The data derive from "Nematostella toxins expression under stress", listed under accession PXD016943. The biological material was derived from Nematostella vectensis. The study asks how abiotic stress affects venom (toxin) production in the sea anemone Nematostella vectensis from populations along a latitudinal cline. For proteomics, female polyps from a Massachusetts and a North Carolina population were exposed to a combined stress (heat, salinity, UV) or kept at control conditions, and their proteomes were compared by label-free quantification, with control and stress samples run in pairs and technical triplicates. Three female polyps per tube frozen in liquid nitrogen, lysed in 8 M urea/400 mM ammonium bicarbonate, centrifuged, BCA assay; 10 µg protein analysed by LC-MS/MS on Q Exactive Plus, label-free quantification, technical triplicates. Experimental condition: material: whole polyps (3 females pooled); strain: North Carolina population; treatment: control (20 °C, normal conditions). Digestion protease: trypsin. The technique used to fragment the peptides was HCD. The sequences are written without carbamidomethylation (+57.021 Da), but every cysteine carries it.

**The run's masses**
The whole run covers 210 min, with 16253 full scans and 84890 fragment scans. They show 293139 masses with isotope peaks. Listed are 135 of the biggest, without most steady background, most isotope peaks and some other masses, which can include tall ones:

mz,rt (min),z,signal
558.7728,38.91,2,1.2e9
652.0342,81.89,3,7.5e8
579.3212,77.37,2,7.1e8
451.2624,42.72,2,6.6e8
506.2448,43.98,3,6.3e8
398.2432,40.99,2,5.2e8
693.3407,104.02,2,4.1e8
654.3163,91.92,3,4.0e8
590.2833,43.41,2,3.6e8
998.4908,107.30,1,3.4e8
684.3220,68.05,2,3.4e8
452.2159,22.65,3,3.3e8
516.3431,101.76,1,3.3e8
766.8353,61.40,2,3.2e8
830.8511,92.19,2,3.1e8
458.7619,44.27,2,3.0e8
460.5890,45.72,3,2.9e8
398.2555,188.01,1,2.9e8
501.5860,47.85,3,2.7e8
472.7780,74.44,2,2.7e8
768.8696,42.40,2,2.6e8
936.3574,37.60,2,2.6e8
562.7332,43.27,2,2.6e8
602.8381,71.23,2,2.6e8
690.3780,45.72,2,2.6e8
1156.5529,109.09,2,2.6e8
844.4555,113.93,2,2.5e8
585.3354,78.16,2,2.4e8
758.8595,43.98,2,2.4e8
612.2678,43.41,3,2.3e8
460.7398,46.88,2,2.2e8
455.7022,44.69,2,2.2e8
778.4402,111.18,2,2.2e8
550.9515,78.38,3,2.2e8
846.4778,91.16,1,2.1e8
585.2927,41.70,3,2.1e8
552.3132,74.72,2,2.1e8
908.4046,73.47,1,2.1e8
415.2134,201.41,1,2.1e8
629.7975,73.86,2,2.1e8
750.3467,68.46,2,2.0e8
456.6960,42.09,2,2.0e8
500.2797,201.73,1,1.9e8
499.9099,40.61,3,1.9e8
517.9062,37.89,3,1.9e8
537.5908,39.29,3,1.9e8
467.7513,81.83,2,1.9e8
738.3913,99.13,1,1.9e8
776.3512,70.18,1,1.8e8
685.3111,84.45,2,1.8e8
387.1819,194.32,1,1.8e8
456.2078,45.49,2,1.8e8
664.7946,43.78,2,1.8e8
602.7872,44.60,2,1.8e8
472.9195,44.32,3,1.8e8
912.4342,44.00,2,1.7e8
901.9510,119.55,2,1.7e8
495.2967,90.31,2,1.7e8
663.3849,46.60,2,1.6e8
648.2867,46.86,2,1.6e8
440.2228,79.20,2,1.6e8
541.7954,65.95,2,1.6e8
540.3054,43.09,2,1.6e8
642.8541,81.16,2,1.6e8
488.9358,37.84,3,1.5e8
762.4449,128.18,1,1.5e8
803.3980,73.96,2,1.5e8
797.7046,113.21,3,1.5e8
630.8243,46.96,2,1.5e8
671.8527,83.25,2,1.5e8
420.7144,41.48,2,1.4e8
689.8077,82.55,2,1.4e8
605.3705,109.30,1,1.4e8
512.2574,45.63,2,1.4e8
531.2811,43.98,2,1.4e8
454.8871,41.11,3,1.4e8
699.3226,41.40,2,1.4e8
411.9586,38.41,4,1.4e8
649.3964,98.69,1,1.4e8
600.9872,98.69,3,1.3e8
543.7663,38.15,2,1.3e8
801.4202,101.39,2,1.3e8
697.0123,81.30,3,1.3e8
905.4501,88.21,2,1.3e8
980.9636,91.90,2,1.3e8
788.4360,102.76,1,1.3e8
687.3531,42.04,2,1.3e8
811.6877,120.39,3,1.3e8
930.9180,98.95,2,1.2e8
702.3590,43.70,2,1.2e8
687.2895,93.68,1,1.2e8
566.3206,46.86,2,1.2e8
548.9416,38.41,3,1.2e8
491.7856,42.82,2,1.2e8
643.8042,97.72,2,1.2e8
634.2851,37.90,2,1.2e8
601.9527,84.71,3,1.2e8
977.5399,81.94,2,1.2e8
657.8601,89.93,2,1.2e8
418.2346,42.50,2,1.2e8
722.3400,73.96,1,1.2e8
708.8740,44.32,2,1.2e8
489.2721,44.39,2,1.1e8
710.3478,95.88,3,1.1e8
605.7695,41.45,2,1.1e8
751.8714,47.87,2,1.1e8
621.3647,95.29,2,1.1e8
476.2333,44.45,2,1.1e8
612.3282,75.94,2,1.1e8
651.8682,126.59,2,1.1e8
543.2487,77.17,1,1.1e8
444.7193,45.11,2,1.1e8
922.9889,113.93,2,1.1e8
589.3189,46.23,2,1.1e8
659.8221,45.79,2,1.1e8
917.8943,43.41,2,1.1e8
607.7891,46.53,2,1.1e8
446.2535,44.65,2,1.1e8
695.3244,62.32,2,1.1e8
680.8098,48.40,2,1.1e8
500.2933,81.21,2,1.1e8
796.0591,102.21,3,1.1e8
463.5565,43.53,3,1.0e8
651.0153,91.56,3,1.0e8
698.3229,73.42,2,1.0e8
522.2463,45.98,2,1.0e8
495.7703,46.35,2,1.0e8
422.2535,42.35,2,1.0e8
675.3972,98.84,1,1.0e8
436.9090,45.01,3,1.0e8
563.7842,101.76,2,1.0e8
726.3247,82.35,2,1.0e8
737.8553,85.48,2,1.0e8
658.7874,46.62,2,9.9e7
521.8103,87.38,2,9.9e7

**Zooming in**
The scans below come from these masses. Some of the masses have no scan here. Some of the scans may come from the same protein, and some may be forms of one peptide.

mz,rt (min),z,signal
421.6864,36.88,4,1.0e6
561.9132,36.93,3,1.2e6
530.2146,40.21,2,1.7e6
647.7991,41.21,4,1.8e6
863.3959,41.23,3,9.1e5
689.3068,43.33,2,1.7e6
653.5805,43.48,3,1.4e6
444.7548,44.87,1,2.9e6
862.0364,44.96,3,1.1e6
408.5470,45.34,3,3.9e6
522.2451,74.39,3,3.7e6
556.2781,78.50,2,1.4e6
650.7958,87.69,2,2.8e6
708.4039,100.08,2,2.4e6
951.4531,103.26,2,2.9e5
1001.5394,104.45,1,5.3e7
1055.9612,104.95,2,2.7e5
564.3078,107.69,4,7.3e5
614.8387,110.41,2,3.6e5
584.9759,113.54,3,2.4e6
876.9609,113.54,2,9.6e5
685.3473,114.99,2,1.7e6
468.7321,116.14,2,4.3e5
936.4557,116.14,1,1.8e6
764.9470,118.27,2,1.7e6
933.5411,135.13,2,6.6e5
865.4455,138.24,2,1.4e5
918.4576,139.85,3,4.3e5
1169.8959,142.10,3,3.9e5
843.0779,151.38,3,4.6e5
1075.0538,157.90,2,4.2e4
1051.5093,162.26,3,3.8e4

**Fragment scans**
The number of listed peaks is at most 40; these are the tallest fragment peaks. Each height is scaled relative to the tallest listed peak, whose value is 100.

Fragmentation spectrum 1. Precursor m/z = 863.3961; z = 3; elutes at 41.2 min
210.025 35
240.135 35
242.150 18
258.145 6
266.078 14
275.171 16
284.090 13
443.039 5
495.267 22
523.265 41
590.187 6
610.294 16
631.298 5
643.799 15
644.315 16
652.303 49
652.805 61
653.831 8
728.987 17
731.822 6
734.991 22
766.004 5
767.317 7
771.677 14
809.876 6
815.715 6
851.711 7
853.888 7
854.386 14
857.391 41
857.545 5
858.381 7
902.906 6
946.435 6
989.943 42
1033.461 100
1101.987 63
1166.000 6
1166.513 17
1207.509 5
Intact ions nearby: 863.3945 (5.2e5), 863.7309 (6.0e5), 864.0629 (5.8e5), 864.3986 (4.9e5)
Peak labels: 767.317 -> y6+, 731.822 -> y13++, 809.876 -> y14++ +R, 902.906 -> y16++ +GE, 946.435 -> y17++ +S, 989.943 -> y18++ +S, 1033.461 -> y19++ +S, 1101.987 -> y20++ +H, 1166.000 -> y21++ +Q, 258.145 -> b3+ +GSL, 523.265 -> b5+ +QH, 610.294 -> b6+ +S, 1207.509 -> b23++, 240.135 -> b3-H2O+, 495.267 -> a5+, 857.391 -> prec-H2O+++, 242.150 -> internal-LQ
Possible sequences:
1. GSLQHSSSGERPGQGENLAMTCER: 0.90

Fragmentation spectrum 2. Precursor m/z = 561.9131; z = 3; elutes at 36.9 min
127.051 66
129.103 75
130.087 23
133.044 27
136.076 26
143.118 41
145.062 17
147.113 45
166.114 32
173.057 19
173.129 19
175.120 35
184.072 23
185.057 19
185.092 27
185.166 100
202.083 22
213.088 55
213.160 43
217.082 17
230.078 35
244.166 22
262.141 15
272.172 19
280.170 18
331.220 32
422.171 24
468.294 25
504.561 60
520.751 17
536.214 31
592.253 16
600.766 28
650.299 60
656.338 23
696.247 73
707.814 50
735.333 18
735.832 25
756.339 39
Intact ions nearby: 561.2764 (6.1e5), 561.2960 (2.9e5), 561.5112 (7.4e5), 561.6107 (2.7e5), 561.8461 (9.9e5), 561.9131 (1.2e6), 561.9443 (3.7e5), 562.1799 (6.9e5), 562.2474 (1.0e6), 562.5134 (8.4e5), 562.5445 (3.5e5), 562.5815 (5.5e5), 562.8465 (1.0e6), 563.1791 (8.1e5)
Peak labels: 175.120 -> y1+ +R, 331.220 -> y2+ +R, 166.114 -> y2++, 280.170 -> y4++ +LD, 520.751 -> y8++, 600.766 -> y9++ +C, 650.299 -> y10++ +V, 707.814 -> y11++ +D, 756.339 -> y12++ +P, 504.561 -> y12+++, 173.057 -> b2+ +GD, 592.253 -> y9-NH3++, 145.062 -> a2+, 133.044 -> imm C(cam)
Possible sequences:
1. GDPDVCNHDDLDRR: 0.99

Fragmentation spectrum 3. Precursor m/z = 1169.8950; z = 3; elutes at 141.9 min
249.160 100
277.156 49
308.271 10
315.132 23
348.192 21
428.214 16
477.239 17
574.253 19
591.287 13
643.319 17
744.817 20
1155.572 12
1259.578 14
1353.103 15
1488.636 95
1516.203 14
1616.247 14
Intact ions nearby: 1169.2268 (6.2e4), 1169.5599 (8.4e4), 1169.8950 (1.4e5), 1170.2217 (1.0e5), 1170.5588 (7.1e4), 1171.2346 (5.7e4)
Peak labels: 643.319 -> y5+, 1488.636 -> y12+, 744.817 -> y12++, 1259.578 -> y23++, 277.156 -> b2+ +YI, 348.192 -> b3+ +A, 477.239 -> b4+ +E, 591.287 -> b5+ +N, 574.253 -> b5-NH3+, 249.160 -> a2+, 315.132 -> internal-AEN, 428.214 -> internal-IAEN
Possible sequences:
1. YIAENLVADGATLQ[Deamidated]MGIGSIPDCCLAELMDHK with an M+1 precursor: 0.30
2. YIAENLVADGATLQMGIGSIPDCCLAELMDHK with an M+2 precursor: 0.25
3. something unlisted: 0.45
The 1 Da shift has two readings: isotope or deamidation.

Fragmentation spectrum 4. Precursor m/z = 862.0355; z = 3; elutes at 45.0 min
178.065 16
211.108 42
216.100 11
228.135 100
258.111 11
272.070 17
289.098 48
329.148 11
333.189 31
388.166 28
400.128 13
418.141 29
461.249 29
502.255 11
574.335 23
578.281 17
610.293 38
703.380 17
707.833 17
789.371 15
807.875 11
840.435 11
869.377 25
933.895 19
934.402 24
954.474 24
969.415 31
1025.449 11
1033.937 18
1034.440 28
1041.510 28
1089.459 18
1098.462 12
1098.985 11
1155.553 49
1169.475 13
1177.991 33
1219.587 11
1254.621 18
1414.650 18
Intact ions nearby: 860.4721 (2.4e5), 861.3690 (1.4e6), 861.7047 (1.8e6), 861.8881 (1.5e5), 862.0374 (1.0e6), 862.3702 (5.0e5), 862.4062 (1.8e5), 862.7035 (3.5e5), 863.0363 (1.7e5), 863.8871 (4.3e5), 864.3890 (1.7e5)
Peak labels: 1034.440 -> y16++, 1098.462 -> y17++ +Q, 228.135 -> b2+ +LN, 388.166 -> b3+ +C, 1025.449 -> y16-H2O++, 1089.459 -> y17-H2O++, 1169.475 -> y18-H2O++, 211.108 -> b2-NH3+
Possible sequences:
1. LNCQHICRESNN[Deamidated]GIPMCYCR with an M+1 precursor: 0.20
2. LNCQHICRESN[Deamidated]NGIPMCYCR with an M+1 precursor: 0.05
3. something unlisted: 0.75

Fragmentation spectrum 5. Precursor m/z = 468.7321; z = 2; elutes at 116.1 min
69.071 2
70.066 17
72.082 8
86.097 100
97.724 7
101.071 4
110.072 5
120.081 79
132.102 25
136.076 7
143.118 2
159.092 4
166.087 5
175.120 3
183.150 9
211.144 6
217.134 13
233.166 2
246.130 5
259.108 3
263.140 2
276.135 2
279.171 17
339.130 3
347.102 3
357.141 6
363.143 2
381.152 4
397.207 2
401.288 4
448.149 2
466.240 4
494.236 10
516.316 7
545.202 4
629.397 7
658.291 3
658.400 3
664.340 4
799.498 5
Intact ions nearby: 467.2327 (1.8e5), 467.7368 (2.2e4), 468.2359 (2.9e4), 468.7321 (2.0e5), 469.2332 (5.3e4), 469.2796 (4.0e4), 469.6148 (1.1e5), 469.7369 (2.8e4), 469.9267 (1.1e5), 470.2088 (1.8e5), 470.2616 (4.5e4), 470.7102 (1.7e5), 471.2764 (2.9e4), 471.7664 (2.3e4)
Peak labels: 132.102 -> y1+ +L, 279.171 -> y2+ +F, 347.102 -> b3+ +ADC, 448.149 -> b4+ +T, 545.202 -> b5+ +P, 658.291 -> b6+ +I, 183.150 -> internal-PI-CO, 211.144 -> internal-PI, 70.066 -> imm P, 86.097 -> imm L/I, 120.081 -> imm F
Possible sequences:
1. ADCTPIFL: 0.95

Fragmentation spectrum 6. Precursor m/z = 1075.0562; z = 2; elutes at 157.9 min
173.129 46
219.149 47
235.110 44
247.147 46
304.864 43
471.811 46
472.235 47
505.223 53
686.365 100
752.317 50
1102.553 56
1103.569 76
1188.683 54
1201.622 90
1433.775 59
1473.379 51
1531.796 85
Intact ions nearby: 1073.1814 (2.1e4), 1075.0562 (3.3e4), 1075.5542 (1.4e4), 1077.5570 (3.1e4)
Peak labels: 686.365 -> y5+, 1102.553 -> y9+, 1201.622 -> y10+ +V, 247.147 -> b2+ +FV, 505.223 -> b4+ +EE, 219.149 -> a2+
Possible sequences:
1. FVEELSELVTESVPDLWR with an M+1 precursor: 0.90

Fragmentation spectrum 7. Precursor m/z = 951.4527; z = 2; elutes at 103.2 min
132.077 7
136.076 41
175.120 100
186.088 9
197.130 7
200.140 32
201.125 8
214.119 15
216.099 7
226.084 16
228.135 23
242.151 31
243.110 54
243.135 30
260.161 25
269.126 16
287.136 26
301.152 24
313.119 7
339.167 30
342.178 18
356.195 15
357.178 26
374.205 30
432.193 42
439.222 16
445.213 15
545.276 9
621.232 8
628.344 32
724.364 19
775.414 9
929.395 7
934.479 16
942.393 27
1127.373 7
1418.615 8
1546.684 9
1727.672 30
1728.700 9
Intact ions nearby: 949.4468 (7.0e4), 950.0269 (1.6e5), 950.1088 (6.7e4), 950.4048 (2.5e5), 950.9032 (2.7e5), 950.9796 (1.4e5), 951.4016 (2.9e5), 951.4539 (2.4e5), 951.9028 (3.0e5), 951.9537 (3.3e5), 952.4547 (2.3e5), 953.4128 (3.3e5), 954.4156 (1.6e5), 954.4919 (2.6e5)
Peak labels: 175.120 -> y1+ +R, 724.364 -> y6+, 1418.615 -> y12+, 1546.684 -> y13+ +Q, 228.135 -> b2+ +NI, 356.195 -> b3+ +Q, 339.167 -> b3-NH3+, 200.140 -> a2+, 136.076 -> imm Y
Possible sequences:
1. NIQQGDYEMVISDYAR: 0.90

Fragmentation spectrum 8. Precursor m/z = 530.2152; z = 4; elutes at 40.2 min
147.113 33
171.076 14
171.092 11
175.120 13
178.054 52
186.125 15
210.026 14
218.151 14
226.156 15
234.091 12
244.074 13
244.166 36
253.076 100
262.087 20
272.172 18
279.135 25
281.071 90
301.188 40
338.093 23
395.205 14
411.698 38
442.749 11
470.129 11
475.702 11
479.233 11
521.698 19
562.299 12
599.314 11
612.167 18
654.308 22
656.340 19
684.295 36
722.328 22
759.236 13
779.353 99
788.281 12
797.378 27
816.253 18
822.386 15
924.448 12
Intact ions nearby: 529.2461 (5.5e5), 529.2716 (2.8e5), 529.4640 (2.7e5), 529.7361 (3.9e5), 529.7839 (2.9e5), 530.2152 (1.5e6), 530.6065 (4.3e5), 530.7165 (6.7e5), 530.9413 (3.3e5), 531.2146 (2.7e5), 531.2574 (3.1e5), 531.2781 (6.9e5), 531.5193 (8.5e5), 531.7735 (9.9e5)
Peak labels: none made
Possible sequences: not identified

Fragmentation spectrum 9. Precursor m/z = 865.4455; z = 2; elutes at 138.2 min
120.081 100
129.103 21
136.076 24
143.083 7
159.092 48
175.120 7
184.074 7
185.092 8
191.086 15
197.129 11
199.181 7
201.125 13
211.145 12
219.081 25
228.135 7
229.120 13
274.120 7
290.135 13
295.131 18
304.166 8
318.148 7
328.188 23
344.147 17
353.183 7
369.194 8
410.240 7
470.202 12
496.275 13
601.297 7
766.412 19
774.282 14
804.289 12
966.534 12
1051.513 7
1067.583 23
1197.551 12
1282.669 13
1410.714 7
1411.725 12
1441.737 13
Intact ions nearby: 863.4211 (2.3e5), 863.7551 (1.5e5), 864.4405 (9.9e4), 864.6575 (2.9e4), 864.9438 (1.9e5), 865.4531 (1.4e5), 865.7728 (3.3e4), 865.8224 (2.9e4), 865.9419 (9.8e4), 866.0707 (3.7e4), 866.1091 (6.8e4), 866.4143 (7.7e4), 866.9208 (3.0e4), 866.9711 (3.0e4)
Peak labels: 175.120 -> y1+ +R, 766.412 -> y6+, 966.534 -> y8+ +SL, 1067.583 -> y9+ +T, 1410.714 -> y12+ +EDV, 219.081 -> b2+ +SM, 318.148 -> b3+ +V, 191.086 -> a2+, 328.188 -> internal-DLV, 344.147 -> internal-VED, 136.076 -> imm Y, 1411.725 -> y12+ iso1
Possible sequences:
1. SMVEDVTSLYTDLVR with an M+2 precursor: 0.85
2. something unlisted: 0.15

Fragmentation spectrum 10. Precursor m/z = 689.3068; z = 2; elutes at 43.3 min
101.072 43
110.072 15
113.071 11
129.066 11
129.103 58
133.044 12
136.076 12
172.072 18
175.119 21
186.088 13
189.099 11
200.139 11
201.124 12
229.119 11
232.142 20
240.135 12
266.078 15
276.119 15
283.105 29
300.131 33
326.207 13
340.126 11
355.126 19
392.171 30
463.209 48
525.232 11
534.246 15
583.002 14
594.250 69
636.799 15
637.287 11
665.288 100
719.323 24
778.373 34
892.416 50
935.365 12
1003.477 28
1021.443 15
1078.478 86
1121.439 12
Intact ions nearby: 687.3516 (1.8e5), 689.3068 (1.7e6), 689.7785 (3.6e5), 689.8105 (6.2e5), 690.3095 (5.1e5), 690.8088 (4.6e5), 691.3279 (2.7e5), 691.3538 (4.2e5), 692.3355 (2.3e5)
Peak labels: 175.119 -> y1+ +R, 232.142 -> y2+ +G, 392.171 -> y3+ +C, 463.209 -> y4+ +A, 594.250 -> y5+ +M, 665.288 -> y6+ +A, 778.373 -> y7+ +L, 892.416 -> y8+ +N, 1078.478 -> y10+ +GE, 172.072 -> b2+ +NG, 300.131 -> b3+ +Q, 283.105 -> b3-NH3+, 340.126 -> b4-NH3+, 186.088 -> internal-GQ, 101.072 -> imm Q, 133.044 -> imm C(cam)
Possible sequences:
1. NGQGENLAMACGR: 0.99

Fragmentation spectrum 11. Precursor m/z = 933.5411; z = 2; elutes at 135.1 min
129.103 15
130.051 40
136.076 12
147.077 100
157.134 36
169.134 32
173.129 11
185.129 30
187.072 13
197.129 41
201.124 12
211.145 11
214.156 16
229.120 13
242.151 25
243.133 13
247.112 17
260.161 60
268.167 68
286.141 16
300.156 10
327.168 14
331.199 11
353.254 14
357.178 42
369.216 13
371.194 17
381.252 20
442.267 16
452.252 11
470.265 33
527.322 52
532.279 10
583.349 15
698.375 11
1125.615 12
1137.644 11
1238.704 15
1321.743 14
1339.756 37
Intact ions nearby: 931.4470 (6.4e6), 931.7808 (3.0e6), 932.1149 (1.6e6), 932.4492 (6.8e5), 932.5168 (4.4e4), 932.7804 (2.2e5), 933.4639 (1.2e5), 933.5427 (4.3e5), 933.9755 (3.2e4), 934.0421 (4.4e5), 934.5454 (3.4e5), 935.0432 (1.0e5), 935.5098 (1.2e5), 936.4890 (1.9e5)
Peak labels: none made
Possible sequences: none found

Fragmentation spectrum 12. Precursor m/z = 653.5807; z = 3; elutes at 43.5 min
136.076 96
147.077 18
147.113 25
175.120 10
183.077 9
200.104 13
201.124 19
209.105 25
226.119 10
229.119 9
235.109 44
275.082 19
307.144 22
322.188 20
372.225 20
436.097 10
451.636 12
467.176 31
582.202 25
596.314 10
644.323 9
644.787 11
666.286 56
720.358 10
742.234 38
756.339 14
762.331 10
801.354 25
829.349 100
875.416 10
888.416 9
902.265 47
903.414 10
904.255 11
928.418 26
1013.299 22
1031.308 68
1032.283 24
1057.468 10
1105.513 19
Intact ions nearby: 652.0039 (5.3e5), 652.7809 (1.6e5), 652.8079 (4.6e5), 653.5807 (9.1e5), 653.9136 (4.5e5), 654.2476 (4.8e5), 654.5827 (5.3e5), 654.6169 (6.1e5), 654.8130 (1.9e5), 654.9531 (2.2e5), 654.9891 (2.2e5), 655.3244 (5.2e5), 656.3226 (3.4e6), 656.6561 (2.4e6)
Peak labels: 147.113 -> y1+ +K, 307.144 -> y2+ +C, 467.176 -> y3+ +C, 582.202 -> y4+ +D, 742.234 -> y5+ +C, 902.265 -> y6+ +C, 451.636 -> y6++, 1031.308 -> y7+ +E, 209.105 -> b2+ +AH, 322.188 -> b3+ +I, 666.286 -> b7+, 829.349 -> b8+ +Y, 928.418 -> b9+ +V, 1057.468 -> b10+ +E, 1013.299 -> y7-H2O+, 801.354 -> a8+, 201.124 -> internal-VE-CO, 229.119 -> internal-VE, 436.097 -> internal-CCD, 136.076 -> imm Y
Possible sequences:
1. AHIGGDDYVECCDCCK: 0.99

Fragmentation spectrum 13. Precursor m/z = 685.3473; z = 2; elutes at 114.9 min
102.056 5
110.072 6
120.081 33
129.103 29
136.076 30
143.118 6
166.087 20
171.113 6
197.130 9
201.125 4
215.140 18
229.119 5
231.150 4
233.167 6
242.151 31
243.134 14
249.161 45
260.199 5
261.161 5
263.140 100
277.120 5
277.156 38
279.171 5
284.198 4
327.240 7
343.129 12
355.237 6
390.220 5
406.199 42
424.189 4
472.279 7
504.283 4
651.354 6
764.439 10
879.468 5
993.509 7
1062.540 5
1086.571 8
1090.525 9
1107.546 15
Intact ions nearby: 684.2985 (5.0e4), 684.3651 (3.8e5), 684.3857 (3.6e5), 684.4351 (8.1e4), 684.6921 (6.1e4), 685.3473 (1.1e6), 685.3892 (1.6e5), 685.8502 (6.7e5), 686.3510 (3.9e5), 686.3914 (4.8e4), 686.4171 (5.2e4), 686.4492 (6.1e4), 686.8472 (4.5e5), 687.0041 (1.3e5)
Peak labels: 166.087 -> y1+ +F, 263.140 -> y2+ +P, 504.283 -> b4+, 651.354 -> b5+ +F, 764.439 -> b6+ +I, 879.468 -> b7+ +D, 993.509 -> b8+ +N, 1107.546 -> b9+ +N, 1090.525 -> b9-NH3+, 424.189 -> internal-FEF, 102.056 -> imm E, 120.081 -> imm F
Possible sequences:
1. KVFEFIDNNPF: 0.99

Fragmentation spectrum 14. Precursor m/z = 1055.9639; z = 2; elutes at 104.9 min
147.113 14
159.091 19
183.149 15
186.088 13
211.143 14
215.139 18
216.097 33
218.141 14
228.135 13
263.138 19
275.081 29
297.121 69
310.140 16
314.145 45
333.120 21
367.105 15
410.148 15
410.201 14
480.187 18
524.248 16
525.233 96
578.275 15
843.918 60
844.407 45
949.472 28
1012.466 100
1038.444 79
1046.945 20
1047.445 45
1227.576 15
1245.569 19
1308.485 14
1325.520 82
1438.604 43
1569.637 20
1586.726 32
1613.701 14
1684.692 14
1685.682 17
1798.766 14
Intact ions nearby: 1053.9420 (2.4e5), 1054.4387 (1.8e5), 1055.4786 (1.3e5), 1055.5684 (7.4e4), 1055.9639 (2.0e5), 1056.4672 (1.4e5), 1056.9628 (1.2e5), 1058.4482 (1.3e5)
Peak labels: 147.113 -> y1+ +K, 578.275 -> y4+ +NWM, 1325.520 -> y11+, 1438.604 -> y12+ +I, 1569.637 -> y13+ +M, 1684.692 -> y14+ +D, 186.088 -> b2+ +QG, 314.145 -> b3+ +Q, 1308.485 -> y11-NH3+, 297.121 -> b3-NH3+, 410.201 -> b4-NH3+, 524.248 -> b5-H2O+, 525.233 -> b5-NH3+, 1046.945 -> prec-H2O++, 1047.445 -> prec-NH3++, 216.097 -> internal-TN, 159.091 -> imm W, 1685.682 -> y14+ iso1
Possible sequences:
1. QGQLDMICDTNGAENWMK: 0.90

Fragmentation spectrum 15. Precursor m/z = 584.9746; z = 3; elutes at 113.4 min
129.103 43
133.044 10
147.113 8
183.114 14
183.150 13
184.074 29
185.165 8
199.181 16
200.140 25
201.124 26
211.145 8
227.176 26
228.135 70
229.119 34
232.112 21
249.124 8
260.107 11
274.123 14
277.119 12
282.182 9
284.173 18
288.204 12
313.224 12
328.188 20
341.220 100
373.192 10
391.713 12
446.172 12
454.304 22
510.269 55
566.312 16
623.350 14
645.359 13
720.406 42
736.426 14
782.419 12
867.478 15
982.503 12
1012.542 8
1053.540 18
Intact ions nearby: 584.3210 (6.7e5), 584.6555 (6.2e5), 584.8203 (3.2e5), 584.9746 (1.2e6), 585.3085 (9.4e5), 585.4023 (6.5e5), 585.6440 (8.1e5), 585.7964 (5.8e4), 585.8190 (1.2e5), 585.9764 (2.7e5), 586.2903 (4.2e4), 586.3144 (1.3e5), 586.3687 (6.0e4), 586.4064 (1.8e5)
Peak labels: 147.113 -> y1+ +K, 284.173 -> y2+ +H, 510.269 -> y4+ +PE, 623.350 -> y5+ +L, 720.406 -> y6+ +P, 867.478 -> y7+ +F, 982.503 -> y8+ +D, 1053.540 -> y9+ +A, 229.119 -> b2+ +LD, 328.188 -> b3+ +V, 129.103 -> y1-H2O+, 201.124 -> a2+, 373.192 -> internal-VLC, 446.172 -> internal-CVAD, 133.044 -> imm C(cam)
Possible sequences:
1. LDVLCVADFPLPEHK: 0.99

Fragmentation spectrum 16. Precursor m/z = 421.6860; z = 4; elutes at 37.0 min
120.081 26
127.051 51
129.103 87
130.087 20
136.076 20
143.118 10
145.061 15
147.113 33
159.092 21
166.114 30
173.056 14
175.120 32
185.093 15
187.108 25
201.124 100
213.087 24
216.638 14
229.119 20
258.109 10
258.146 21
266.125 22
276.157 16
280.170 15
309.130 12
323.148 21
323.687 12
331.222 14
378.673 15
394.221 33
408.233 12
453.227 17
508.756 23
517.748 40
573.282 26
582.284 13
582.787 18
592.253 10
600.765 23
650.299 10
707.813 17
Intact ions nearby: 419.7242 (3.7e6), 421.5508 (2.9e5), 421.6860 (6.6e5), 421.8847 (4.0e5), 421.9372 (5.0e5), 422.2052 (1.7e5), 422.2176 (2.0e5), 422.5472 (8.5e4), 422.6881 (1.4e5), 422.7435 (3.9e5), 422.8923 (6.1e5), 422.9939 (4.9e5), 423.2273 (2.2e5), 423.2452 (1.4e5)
The same neutral mass as scan 2, in a different charge state and at about the same time. Recurring here: scan 2's b2+, y1+, y2+, y2++, y4++, y9++, y10++ and y11++.
Peak labels: 175.120 -> y1+ +R, 331.222 -> y2+ +R, 166.114 -> y2++, 280.170 -> y4++ +LD, 600.765 -> y9++, 650.299 -> y10++ +V, 707.813 -> y11++ +D, 378.673 -> y12++++ +P, 173.056 -> b2+ +GD, 592.253 -> y9-NH3++, 145.061 -> a2+
Possible sequences:
1. GDPDVCNHDDLDRR: 0.99

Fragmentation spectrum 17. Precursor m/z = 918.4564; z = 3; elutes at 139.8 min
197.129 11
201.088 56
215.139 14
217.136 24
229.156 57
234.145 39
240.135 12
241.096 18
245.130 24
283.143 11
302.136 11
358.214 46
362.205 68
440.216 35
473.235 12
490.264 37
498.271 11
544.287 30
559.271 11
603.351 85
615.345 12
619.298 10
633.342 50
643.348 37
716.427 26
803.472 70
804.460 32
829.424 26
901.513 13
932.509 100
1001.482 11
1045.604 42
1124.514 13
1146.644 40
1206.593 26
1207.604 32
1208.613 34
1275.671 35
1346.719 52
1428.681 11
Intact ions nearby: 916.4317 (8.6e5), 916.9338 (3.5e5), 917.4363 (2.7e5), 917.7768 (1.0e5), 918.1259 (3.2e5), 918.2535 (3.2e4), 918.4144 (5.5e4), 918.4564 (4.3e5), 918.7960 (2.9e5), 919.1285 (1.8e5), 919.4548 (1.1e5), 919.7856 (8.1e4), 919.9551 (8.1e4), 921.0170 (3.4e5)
Peak labels: 234.145 -> y2+ +SK, 362.205 -> y4+ +GA, 490.264 -> y5+ +Q, 603.351 -> y6+ +L, 716.427 -> y7+ +I, 803.472 -> y8+ +S, 932.509 -> y9+ +E, 1045.604 -> y10+ +L, 1146.644 -> y11+ +T, 1275.671 -> y12+ +E, 1346.719 -> y13+ +A, 245.130 -> b2+ +ML, 473.235 -> y5-NH3+, 217.136 -> a2+, 197.129 -> internal-TL-H2O, 201.088 -> internal-AE, 215.139 -> internal-TL, 302.136 -> internal-AET
Possible sequences:
1. MLKDESVCEGGSIAETLESILQGASK with an M+1 precursor: 0.90

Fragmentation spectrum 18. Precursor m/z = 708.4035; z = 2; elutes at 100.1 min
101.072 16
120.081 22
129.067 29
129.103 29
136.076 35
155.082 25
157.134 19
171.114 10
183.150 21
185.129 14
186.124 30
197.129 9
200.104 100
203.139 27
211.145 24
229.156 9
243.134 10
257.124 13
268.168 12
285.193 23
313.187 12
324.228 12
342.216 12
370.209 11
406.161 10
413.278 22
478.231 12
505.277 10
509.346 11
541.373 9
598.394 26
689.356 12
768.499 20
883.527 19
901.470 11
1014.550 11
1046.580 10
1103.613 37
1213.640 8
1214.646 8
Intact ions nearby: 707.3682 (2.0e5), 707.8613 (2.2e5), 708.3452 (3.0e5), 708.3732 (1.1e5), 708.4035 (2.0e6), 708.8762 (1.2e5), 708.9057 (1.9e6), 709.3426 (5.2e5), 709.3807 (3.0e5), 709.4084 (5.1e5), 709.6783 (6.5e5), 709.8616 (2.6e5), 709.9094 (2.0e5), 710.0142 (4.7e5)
Peak labels: 203.139 -> y2+ +LA, 413.278 -> y4+ +PI, 541.373 -> y5+ +K, 598.394 -> y6+ +G, 768.499 -> y8+ +GL, 883.527 -> y9+ +D, 1103.613 -> y11+ +GY, 129.067 -> b2+ +GA, 200.104 -> b3+ +A, 313.187 -> b4+ +L, 370.209 -> b5+ +G, 185.129 -> y2-H2O+, 101.072 -> a2+, 285.193 -> a4+, 342.216 -> a5+, 171.114 -> internal-LG, 183.150 -> internal-PI-CO, 186.124 -> internal-GK, 211.145 -> internal-PI, 324.228 -> internal-PIL, 136.076 -> imm Y
Possible sequences:
1. GAALGYDGLGKPILA: 0.99

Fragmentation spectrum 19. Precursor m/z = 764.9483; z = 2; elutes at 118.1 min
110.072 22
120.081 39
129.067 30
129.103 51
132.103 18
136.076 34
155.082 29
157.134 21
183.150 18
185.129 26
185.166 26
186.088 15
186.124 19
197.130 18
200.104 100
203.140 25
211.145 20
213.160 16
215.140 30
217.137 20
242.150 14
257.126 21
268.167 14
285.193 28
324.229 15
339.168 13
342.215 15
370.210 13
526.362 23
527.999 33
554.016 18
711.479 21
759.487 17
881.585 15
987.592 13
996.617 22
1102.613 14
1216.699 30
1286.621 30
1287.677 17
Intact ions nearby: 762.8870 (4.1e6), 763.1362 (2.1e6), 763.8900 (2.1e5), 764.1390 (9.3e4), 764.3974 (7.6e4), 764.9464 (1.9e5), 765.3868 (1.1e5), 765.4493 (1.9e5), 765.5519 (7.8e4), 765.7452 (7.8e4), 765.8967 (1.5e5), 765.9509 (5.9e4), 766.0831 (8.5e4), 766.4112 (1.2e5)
Against scan 18, this peptide measures about 113.09 Da heavier. The peaks in common include that scan's b2+, b3+ and b5+. Moved by the same mass: that scan's y4+ to 526.362 (y5+ here), y6+ to 711.479 (y7+ here), y8+ to 881.585 (y9+ here), y9+ to 996.617 (y10+ here), y11+ to 1216.699 (y12+ here).
Peak labels: 132.103 -> y1+ +L, 203.140 -> y2+ +A, 526.362 -> y5+ +PIL, 711.479 -> y7+ +GK, 881.585 -> y9+ +GL, 996.617 -> y10+ +D, 1216.699 -> y12+ +GY, 129.067 -> b2+ +GA, 200.104 -> b3+ +A, 370.210 -> b5+ +LG, 185.129 -> y2-H2O+, 342.215 -> a5+, 242.150 -> internal-ALG, 324.229 -> internal-PIL, 136.076 -> imm Y
Possible sequences:
1. GAALGYDGLGKPILAL: 0.99

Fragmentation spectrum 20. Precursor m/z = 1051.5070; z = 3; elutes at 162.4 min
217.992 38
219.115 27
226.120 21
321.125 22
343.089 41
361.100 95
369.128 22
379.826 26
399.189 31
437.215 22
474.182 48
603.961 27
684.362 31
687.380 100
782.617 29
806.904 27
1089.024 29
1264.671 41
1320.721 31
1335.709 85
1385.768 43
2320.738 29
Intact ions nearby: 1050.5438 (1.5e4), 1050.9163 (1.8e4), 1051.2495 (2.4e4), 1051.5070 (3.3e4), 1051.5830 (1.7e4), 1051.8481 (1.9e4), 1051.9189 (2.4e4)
Peak labels: none made
Possible sequences: not identified

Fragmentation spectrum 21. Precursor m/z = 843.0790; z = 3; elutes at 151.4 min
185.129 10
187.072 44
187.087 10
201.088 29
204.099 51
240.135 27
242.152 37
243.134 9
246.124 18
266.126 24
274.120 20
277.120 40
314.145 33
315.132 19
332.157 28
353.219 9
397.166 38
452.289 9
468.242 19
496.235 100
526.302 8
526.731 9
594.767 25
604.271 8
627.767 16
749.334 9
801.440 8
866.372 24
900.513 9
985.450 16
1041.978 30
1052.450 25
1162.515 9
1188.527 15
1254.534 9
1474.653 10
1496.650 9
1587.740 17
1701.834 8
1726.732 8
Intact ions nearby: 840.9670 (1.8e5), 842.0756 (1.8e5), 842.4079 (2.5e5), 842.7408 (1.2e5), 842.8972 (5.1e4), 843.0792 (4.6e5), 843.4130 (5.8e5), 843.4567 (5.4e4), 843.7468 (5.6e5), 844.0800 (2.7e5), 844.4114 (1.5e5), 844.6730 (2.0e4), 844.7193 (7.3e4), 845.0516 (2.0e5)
Peak labels: 204.099 -> y2+ +AN, 332.157 -> y3+ +Q, 801.440 -> y7+, 900.513 -> y8+ +V, 266.126 -> b3+ +AGH, 397.166 -> b4+ +M, 496.235 -> b5+ +V, 866.372 -> b9+, 1052.450 -> b11+ +GE, 526.731 -> b11++, 1254.534 -> b13+ +MA, 627.767 -> b13++, 1496.650 -> b15+ +LE, 1726.732 -> b17+ +MV, 985.450 -> b19++ +KD, 1041.978 -> b20++ +I, 187.072 -> y2-NH3+, 314.145 -> y3-H2O+, 315.132 -> y3-NH3+, 468.242 -> a5+, 185.129 -> internal-AL, 242.152 -> internal-IQ, 243.134 -> internal-LE
Possible sequences:
1. AGHMVPSDAGEMALEMVKDIIQAN: 0.99

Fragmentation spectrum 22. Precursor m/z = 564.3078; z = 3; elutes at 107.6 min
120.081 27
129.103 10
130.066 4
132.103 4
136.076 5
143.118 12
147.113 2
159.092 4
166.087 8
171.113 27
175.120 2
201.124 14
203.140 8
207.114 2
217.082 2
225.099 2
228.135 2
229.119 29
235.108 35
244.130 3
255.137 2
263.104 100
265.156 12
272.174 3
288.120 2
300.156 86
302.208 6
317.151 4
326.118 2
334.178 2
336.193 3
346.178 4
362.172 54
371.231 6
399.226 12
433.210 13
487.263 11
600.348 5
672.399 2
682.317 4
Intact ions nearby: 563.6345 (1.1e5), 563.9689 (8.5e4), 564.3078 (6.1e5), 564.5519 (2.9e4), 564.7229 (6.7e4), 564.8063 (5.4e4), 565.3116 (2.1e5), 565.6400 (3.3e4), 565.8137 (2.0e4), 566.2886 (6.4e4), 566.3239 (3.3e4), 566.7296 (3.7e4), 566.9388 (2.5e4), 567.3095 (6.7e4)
Peak labels: 175.120 -> y1+ +R, 272.174 -> y2+ +P, 487.263 -> y4+ +NT, 600.348 -> y5+ +L, 120.081 -> imm F, 159.092 -> imm W
Possible sequences:
1. LKWNGLDDFLNTPR with an M+2 precursor: 0.45
2. something unlisted: 0.55

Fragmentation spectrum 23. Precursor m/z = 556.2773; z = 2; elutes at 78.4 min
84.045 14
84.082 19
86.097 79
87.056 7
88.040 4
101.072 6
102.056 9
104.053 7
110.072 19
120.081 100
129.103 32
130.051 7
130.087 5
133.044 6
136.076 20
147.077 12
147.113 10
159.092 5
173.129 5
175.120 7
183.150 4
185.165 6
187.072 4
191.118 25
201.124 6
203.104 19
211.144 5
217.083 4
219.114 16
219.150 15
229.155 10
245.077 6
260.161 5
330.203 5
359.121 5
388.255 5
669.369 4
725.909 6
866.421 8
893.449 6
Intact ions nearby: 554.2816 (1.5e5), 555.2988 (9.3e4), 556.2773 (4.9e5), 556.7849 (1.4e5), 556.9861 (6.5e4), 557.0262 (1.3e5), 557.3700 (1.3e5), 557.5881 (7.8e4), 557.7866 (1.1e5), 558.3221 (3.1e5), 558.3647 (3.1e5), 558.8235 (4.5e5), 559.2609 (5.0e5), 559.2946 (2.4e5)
Peak labels: none made
Possible sequences: none found

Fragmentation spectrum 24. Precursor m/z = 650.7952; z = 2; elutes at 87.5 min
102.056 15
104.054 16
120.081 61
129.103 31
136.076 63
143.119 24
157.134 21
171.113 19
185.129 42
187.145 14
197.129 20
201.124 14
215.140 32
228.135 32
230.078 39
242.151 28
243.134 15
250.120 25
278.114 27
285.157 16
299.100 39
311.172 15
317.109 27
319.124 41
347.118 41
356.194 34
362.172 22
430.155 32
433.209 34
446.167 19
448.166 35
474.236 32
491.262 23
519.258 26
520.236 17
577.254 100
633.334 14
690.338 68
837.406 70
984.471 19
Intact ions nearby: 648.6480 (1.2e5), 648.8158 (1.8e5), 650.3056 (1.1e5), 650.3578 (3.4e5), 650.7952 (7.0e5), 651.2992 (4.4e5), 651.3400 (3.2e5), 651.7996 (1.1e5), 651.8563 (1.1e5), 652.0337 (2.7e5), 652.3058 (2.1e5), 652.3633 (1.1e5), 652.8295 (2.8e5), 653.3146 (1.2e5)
Peak labels: 520.236 -> y4+, 577.254 -> y5+ +G, 690.338 -> y6+ +I, 837.406 -> y7+ +F, 984.471 -> y8+ +F, 230.078 -> b2+ +DN, 317.109 -> b3+ +S, 299.100 -> b3-H2O+, 446.167 -> b4-H2O+, 242.151 -> internal-IGA, 356.194 -> internal-IGAN, 120.081 -> imm F
Possible sequences:
1. DNSFFIGANCR: 0.99

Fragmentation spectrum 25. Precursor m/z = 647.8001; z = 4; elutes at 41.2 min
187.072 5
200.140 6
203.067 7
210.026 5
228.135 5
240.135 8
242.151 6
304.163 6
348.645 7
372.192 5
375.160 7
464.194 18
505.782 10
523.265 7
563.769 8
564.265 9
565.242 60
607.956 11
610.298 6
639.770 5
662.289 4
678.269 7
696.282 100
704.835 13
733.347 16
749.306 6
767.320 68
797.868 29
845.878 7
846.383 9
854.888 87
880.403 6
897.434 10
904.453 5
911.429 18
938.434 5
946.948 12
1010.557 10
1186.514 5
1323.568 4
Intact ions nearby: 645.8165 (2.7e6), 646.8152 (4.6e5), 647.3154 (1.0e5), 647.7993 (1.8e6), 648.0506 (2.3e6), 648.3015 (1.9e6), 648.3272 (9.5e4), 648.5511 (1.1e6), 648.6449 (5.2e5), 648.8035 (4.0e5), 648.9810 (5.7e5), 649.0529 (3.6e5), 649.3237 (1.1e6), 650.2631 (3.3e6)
Same neutral mass as scan 1, in a different charge state and at about the same time. Shared peaks include that scan's b5+, b6+ and y6+.
Peak labels: 304.163 -> y2+ +ER, 464.194 -> y3+ +C, 565.242 -> y4+ +T, 696.282 -> y5+ +M, 348.645 -> y5++, 767.320 -> y6+ +A, 880.403 -> y7+ +L, 523.265 -> b5+, 610.298 -> b6+ +S, 563.769 -> b11++, 704.835 -> b14++ +PGQ, 733.347 -> b15++ +G, 797.868 -> b16++ +E, 854.888 -> b17++ +N, 911.429 -> b18++ +L, 607.956 -> b18+++, 946.948 -> b19++ +A, 678.269 -> y5-H2O+, 749.306 -> y6-H2O+, 375.160 -> y6-H2O++, 240.135 -> b3-H2O+, 845.878 -> b17-H2O++, 846.383 -> b17-NH3++, 938.434 -> b19-NH3++, 187.072 -> internal-GE, 200.140 -> internal-NL-CO, 228.135 -> internal-NL, 242.151 -> internal-LQ
Possible sequences:
1. GSLQHSSSGERPGQGENLAMTCER: 0.99

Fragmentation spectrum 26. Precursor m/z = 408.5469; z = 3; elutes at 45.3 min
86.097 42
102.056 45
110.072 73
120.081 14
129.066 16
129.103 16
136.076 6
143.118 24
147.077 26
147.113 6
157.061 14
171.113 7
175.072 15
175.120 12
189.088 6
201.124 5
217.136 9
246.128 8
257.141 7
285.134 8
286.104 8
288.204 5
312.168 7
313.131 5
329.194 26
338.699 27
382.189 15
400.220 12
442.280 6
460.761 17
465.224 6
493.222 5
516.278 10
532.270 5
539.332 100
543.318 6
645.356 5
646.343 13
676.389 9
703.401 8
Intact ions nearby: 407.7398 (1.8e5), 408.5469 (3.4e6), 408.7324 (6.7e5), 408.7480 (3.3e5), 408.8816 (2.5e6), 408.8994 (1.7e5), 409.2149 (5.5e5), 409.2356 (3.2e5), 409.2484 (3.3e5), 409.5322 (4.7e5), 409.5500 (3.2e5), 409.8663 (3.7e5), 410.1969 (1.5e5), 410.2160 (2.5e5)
Peak labels: 175.120 -> y1+ +R, 329.194 -> y3+ +PG, 442.280 -> y4+ +L, 539.332 -> y5+ +P, 676.389 -> y6+ +H, 338.699 -> y6++, 460.761 -> y8++ +PF, 175.072 -> b2+ +SS, 312.168 -> y3-NH3+, 516.278 -> y9-H2O++, 157.061 -> b2-H2O+, 286.104 -> b3-H2O+, 147.077 -> a2+, 257.141 -> internal-FH-CO, 285.134 -> internal-FH, 382.189 -> internal-PFH, 86.097 -> imm L/I, 102.056 -> imm E, 110.072 -> imm H, 120.081 -> imm F
Possible sequences:
1. SSEPFHPLPGR: 0.99

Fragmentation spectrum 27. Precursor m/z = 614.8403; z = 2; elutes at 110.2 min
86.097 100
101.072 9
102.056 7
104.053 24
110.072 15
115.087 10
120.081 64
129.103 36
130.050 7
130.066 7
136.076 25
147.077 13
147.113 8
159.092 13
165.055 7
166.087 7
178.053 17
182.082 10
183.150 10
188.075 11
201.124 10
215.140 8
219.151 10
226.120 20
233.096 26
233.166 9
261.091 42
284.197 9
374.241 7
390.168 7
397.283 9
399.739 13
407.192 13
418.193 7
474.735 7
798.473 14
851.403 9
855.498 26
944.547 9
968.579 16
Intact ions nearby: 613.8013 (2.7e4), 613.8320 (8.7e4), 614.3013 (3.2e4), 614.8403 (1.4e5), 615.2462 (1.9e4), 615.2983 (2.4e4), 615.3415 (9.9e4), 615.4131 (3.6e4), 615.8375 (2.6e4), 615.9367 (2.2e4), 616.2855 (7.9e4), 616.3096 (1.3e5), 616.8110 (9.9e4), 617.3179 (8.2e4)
Peak labels: 147.113 -> y1+ +K, 374.241 -> y3+ +NL, 798.473 -> y7+, 399.739 -> y7++, 855.498 -> y8+ +G, 968.579 -> y9+ +L, 261.091 -> b2+ +ME, 129.103 -> y1-H2O+, 233.096 -> a2+, 86.097 -> imm L/I, 102.056 -> imm E, 104.053 -> imm M
Possible sequences:
1. MELGPLDVNLK: 0.99

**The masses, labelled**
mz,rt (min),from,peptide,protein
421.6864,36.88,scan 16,GDPDVCNHDDLDRR,Anaphylatoxin-like domain-containing protein (A7RVN3)
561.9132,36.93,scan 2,GDPDVCNHDDLDRR,Anaphylatoxin-like domain-containing protein (A7RVN3)
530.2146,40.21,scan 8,unassigned,-
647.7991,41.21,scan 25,GSLQHSSSGERPGQGENLAMTCER,ShKT domain-containing protein (A7RPY1)
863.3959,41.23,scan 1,GSLQHSSSGERPGQGENLAMTCER,ShKT domain-containing protein (A7RPY1)
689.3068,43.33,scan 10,NGQGENLAMACGR,ShKT domain-containing protein (A7RPY1)
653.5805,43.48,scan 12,AHIGGDDYVECCDCCK,Anaphylatoxin-like domain-containing protein (A7RVN3)
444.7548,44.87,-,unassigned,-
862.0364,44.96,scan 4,LNCQHICRESNN[Deamidated]GIPMCYCR with an M+1 precursor (only a guess),"Anaphylatoxin-like domain-containing protein (A7RVN3), if the peptide is right"
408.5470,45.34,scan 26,SSEPFHPLPGR,Uncharacterized protein (A7SYK6)
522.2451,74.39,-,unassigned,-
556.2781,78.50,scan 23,unassigned,-
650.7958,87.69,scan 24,DNSFFIGANCR,Uncharacterized protein (A7SYK6)
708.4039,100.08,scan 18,GAALGYDGLGKPILA,Uncharacterized protein (A7SYK6)
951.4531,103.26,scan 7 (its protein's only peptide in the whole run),NIQQGDYEMVISDYAR,Exocyst complex component 2 (A7SUT6) (rests on one peptide)
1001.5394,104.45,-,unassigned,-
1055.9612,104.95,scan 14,QGQLDMICDTNGAENWMK,Carboxypeptidase (A7SX44)
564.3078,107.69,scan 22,LKWNGLDDFLNTPR with an M+2 precursor (only a guess),"Carboxypeptidase (A7SX44), if the peptide is right"
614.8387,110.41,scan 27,MELGPLDVNLK,Carboxypeptidase (A7SX44)
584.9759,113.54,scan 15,LDVLCVADFPLPEHK,Uncharacterized protein (A7SYK6)
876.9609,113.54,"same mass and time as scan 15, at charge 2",LDVLCVADFPLPEHK,Uncharacterized protein (A7SYK6)
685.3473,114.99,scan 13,KVFEFIDNNPF,Uncharacterized protein (A7SYK6)
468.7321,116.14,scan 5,ADCTPIFL,Uncharacterized protein (A7SYK6)
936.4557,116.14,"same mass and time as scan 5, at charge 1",ADCTPIFL,Uncharacterized protein (A7SYK6)
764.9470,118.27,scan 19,GAALGYDGLGKPILAL,Uncharacterized protein (A7SYK6)
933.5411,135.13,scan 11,unassigned,-
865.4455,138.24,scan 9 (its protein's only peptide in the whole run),SMVEDVTSLYTDLVR with an M+2 precursor,Exocyst complex component 2 (A7SUT6) (rests on one peptide)
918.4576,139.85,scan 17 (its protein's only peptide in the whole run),MLKDESVCEGGSIAETLESILQGASK with an M+1 precursor,Exocyst complex component 2 (A7SUT6) (rests on one peptide)
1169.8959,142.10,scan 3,YIAENLVADGATLQ[Deamidated]MGIGSIPDCCLAELMDHK with an M+1 precursor (only a guess),"Uncharacterized protein (A7SYK6), if the peptide is right"
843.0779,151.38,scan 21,AGHMVPSDAGEMALEMVKDIIQAN,Carboxypeptidase (A7SX44)
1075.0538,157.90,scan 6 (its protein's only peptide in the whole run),FVEELSELVTESVPDLWR with an M+1 precursor,Exocyst complex component 2 (A7SUT6) (rests on one peptide)
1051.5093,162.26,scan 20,unassigned,-

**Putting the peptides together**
- Scans 1, 10 and 25: 2 peptides of ShKT domain-containing protein (NEMVEDRAFT_v1g239871, A7RPY1). These scans cover residues 78-101 and 348-360 of its 478 residues.
- Scans 2, 12 and 16: 2 peptides of Anaphylatoxin-like domain-containing protein (NEMVEDRAFT_v1g202815, A7RVN3). These scans cover residues 43-56 and 79-94 of its 277 residues. Scan 4 may belong here too.
- Scans 5, 13, 15, 18, 19, 24 and 26: 7 peptides of Uncharacterized protein (NEMVEDRAFT_v1g237598, A7SYK6). These scans cover residues 45-55, 127-137, 145-152, 223-237, 326-336 and 394-409 of its 488 residues. Scan 3 may belong here too.
- Scans 6, 7, 9 and 17: 4 peptides of Exocyst complex component 2 (NEMVEDRAFT_v1g247537, A7SUT6). These scans cover residues 29-54, 96-111, 327-344 and 378-392 of its 801 residues.
- Scans 14, 21 and 27: 3 peptides of Carboxypeptidase (NEMVEDRAFT_v1g136284, A7SX44). These scans cover residues 52-62, 327-344 and 391-414 of its 414 residues. Scan 22 may belong here too.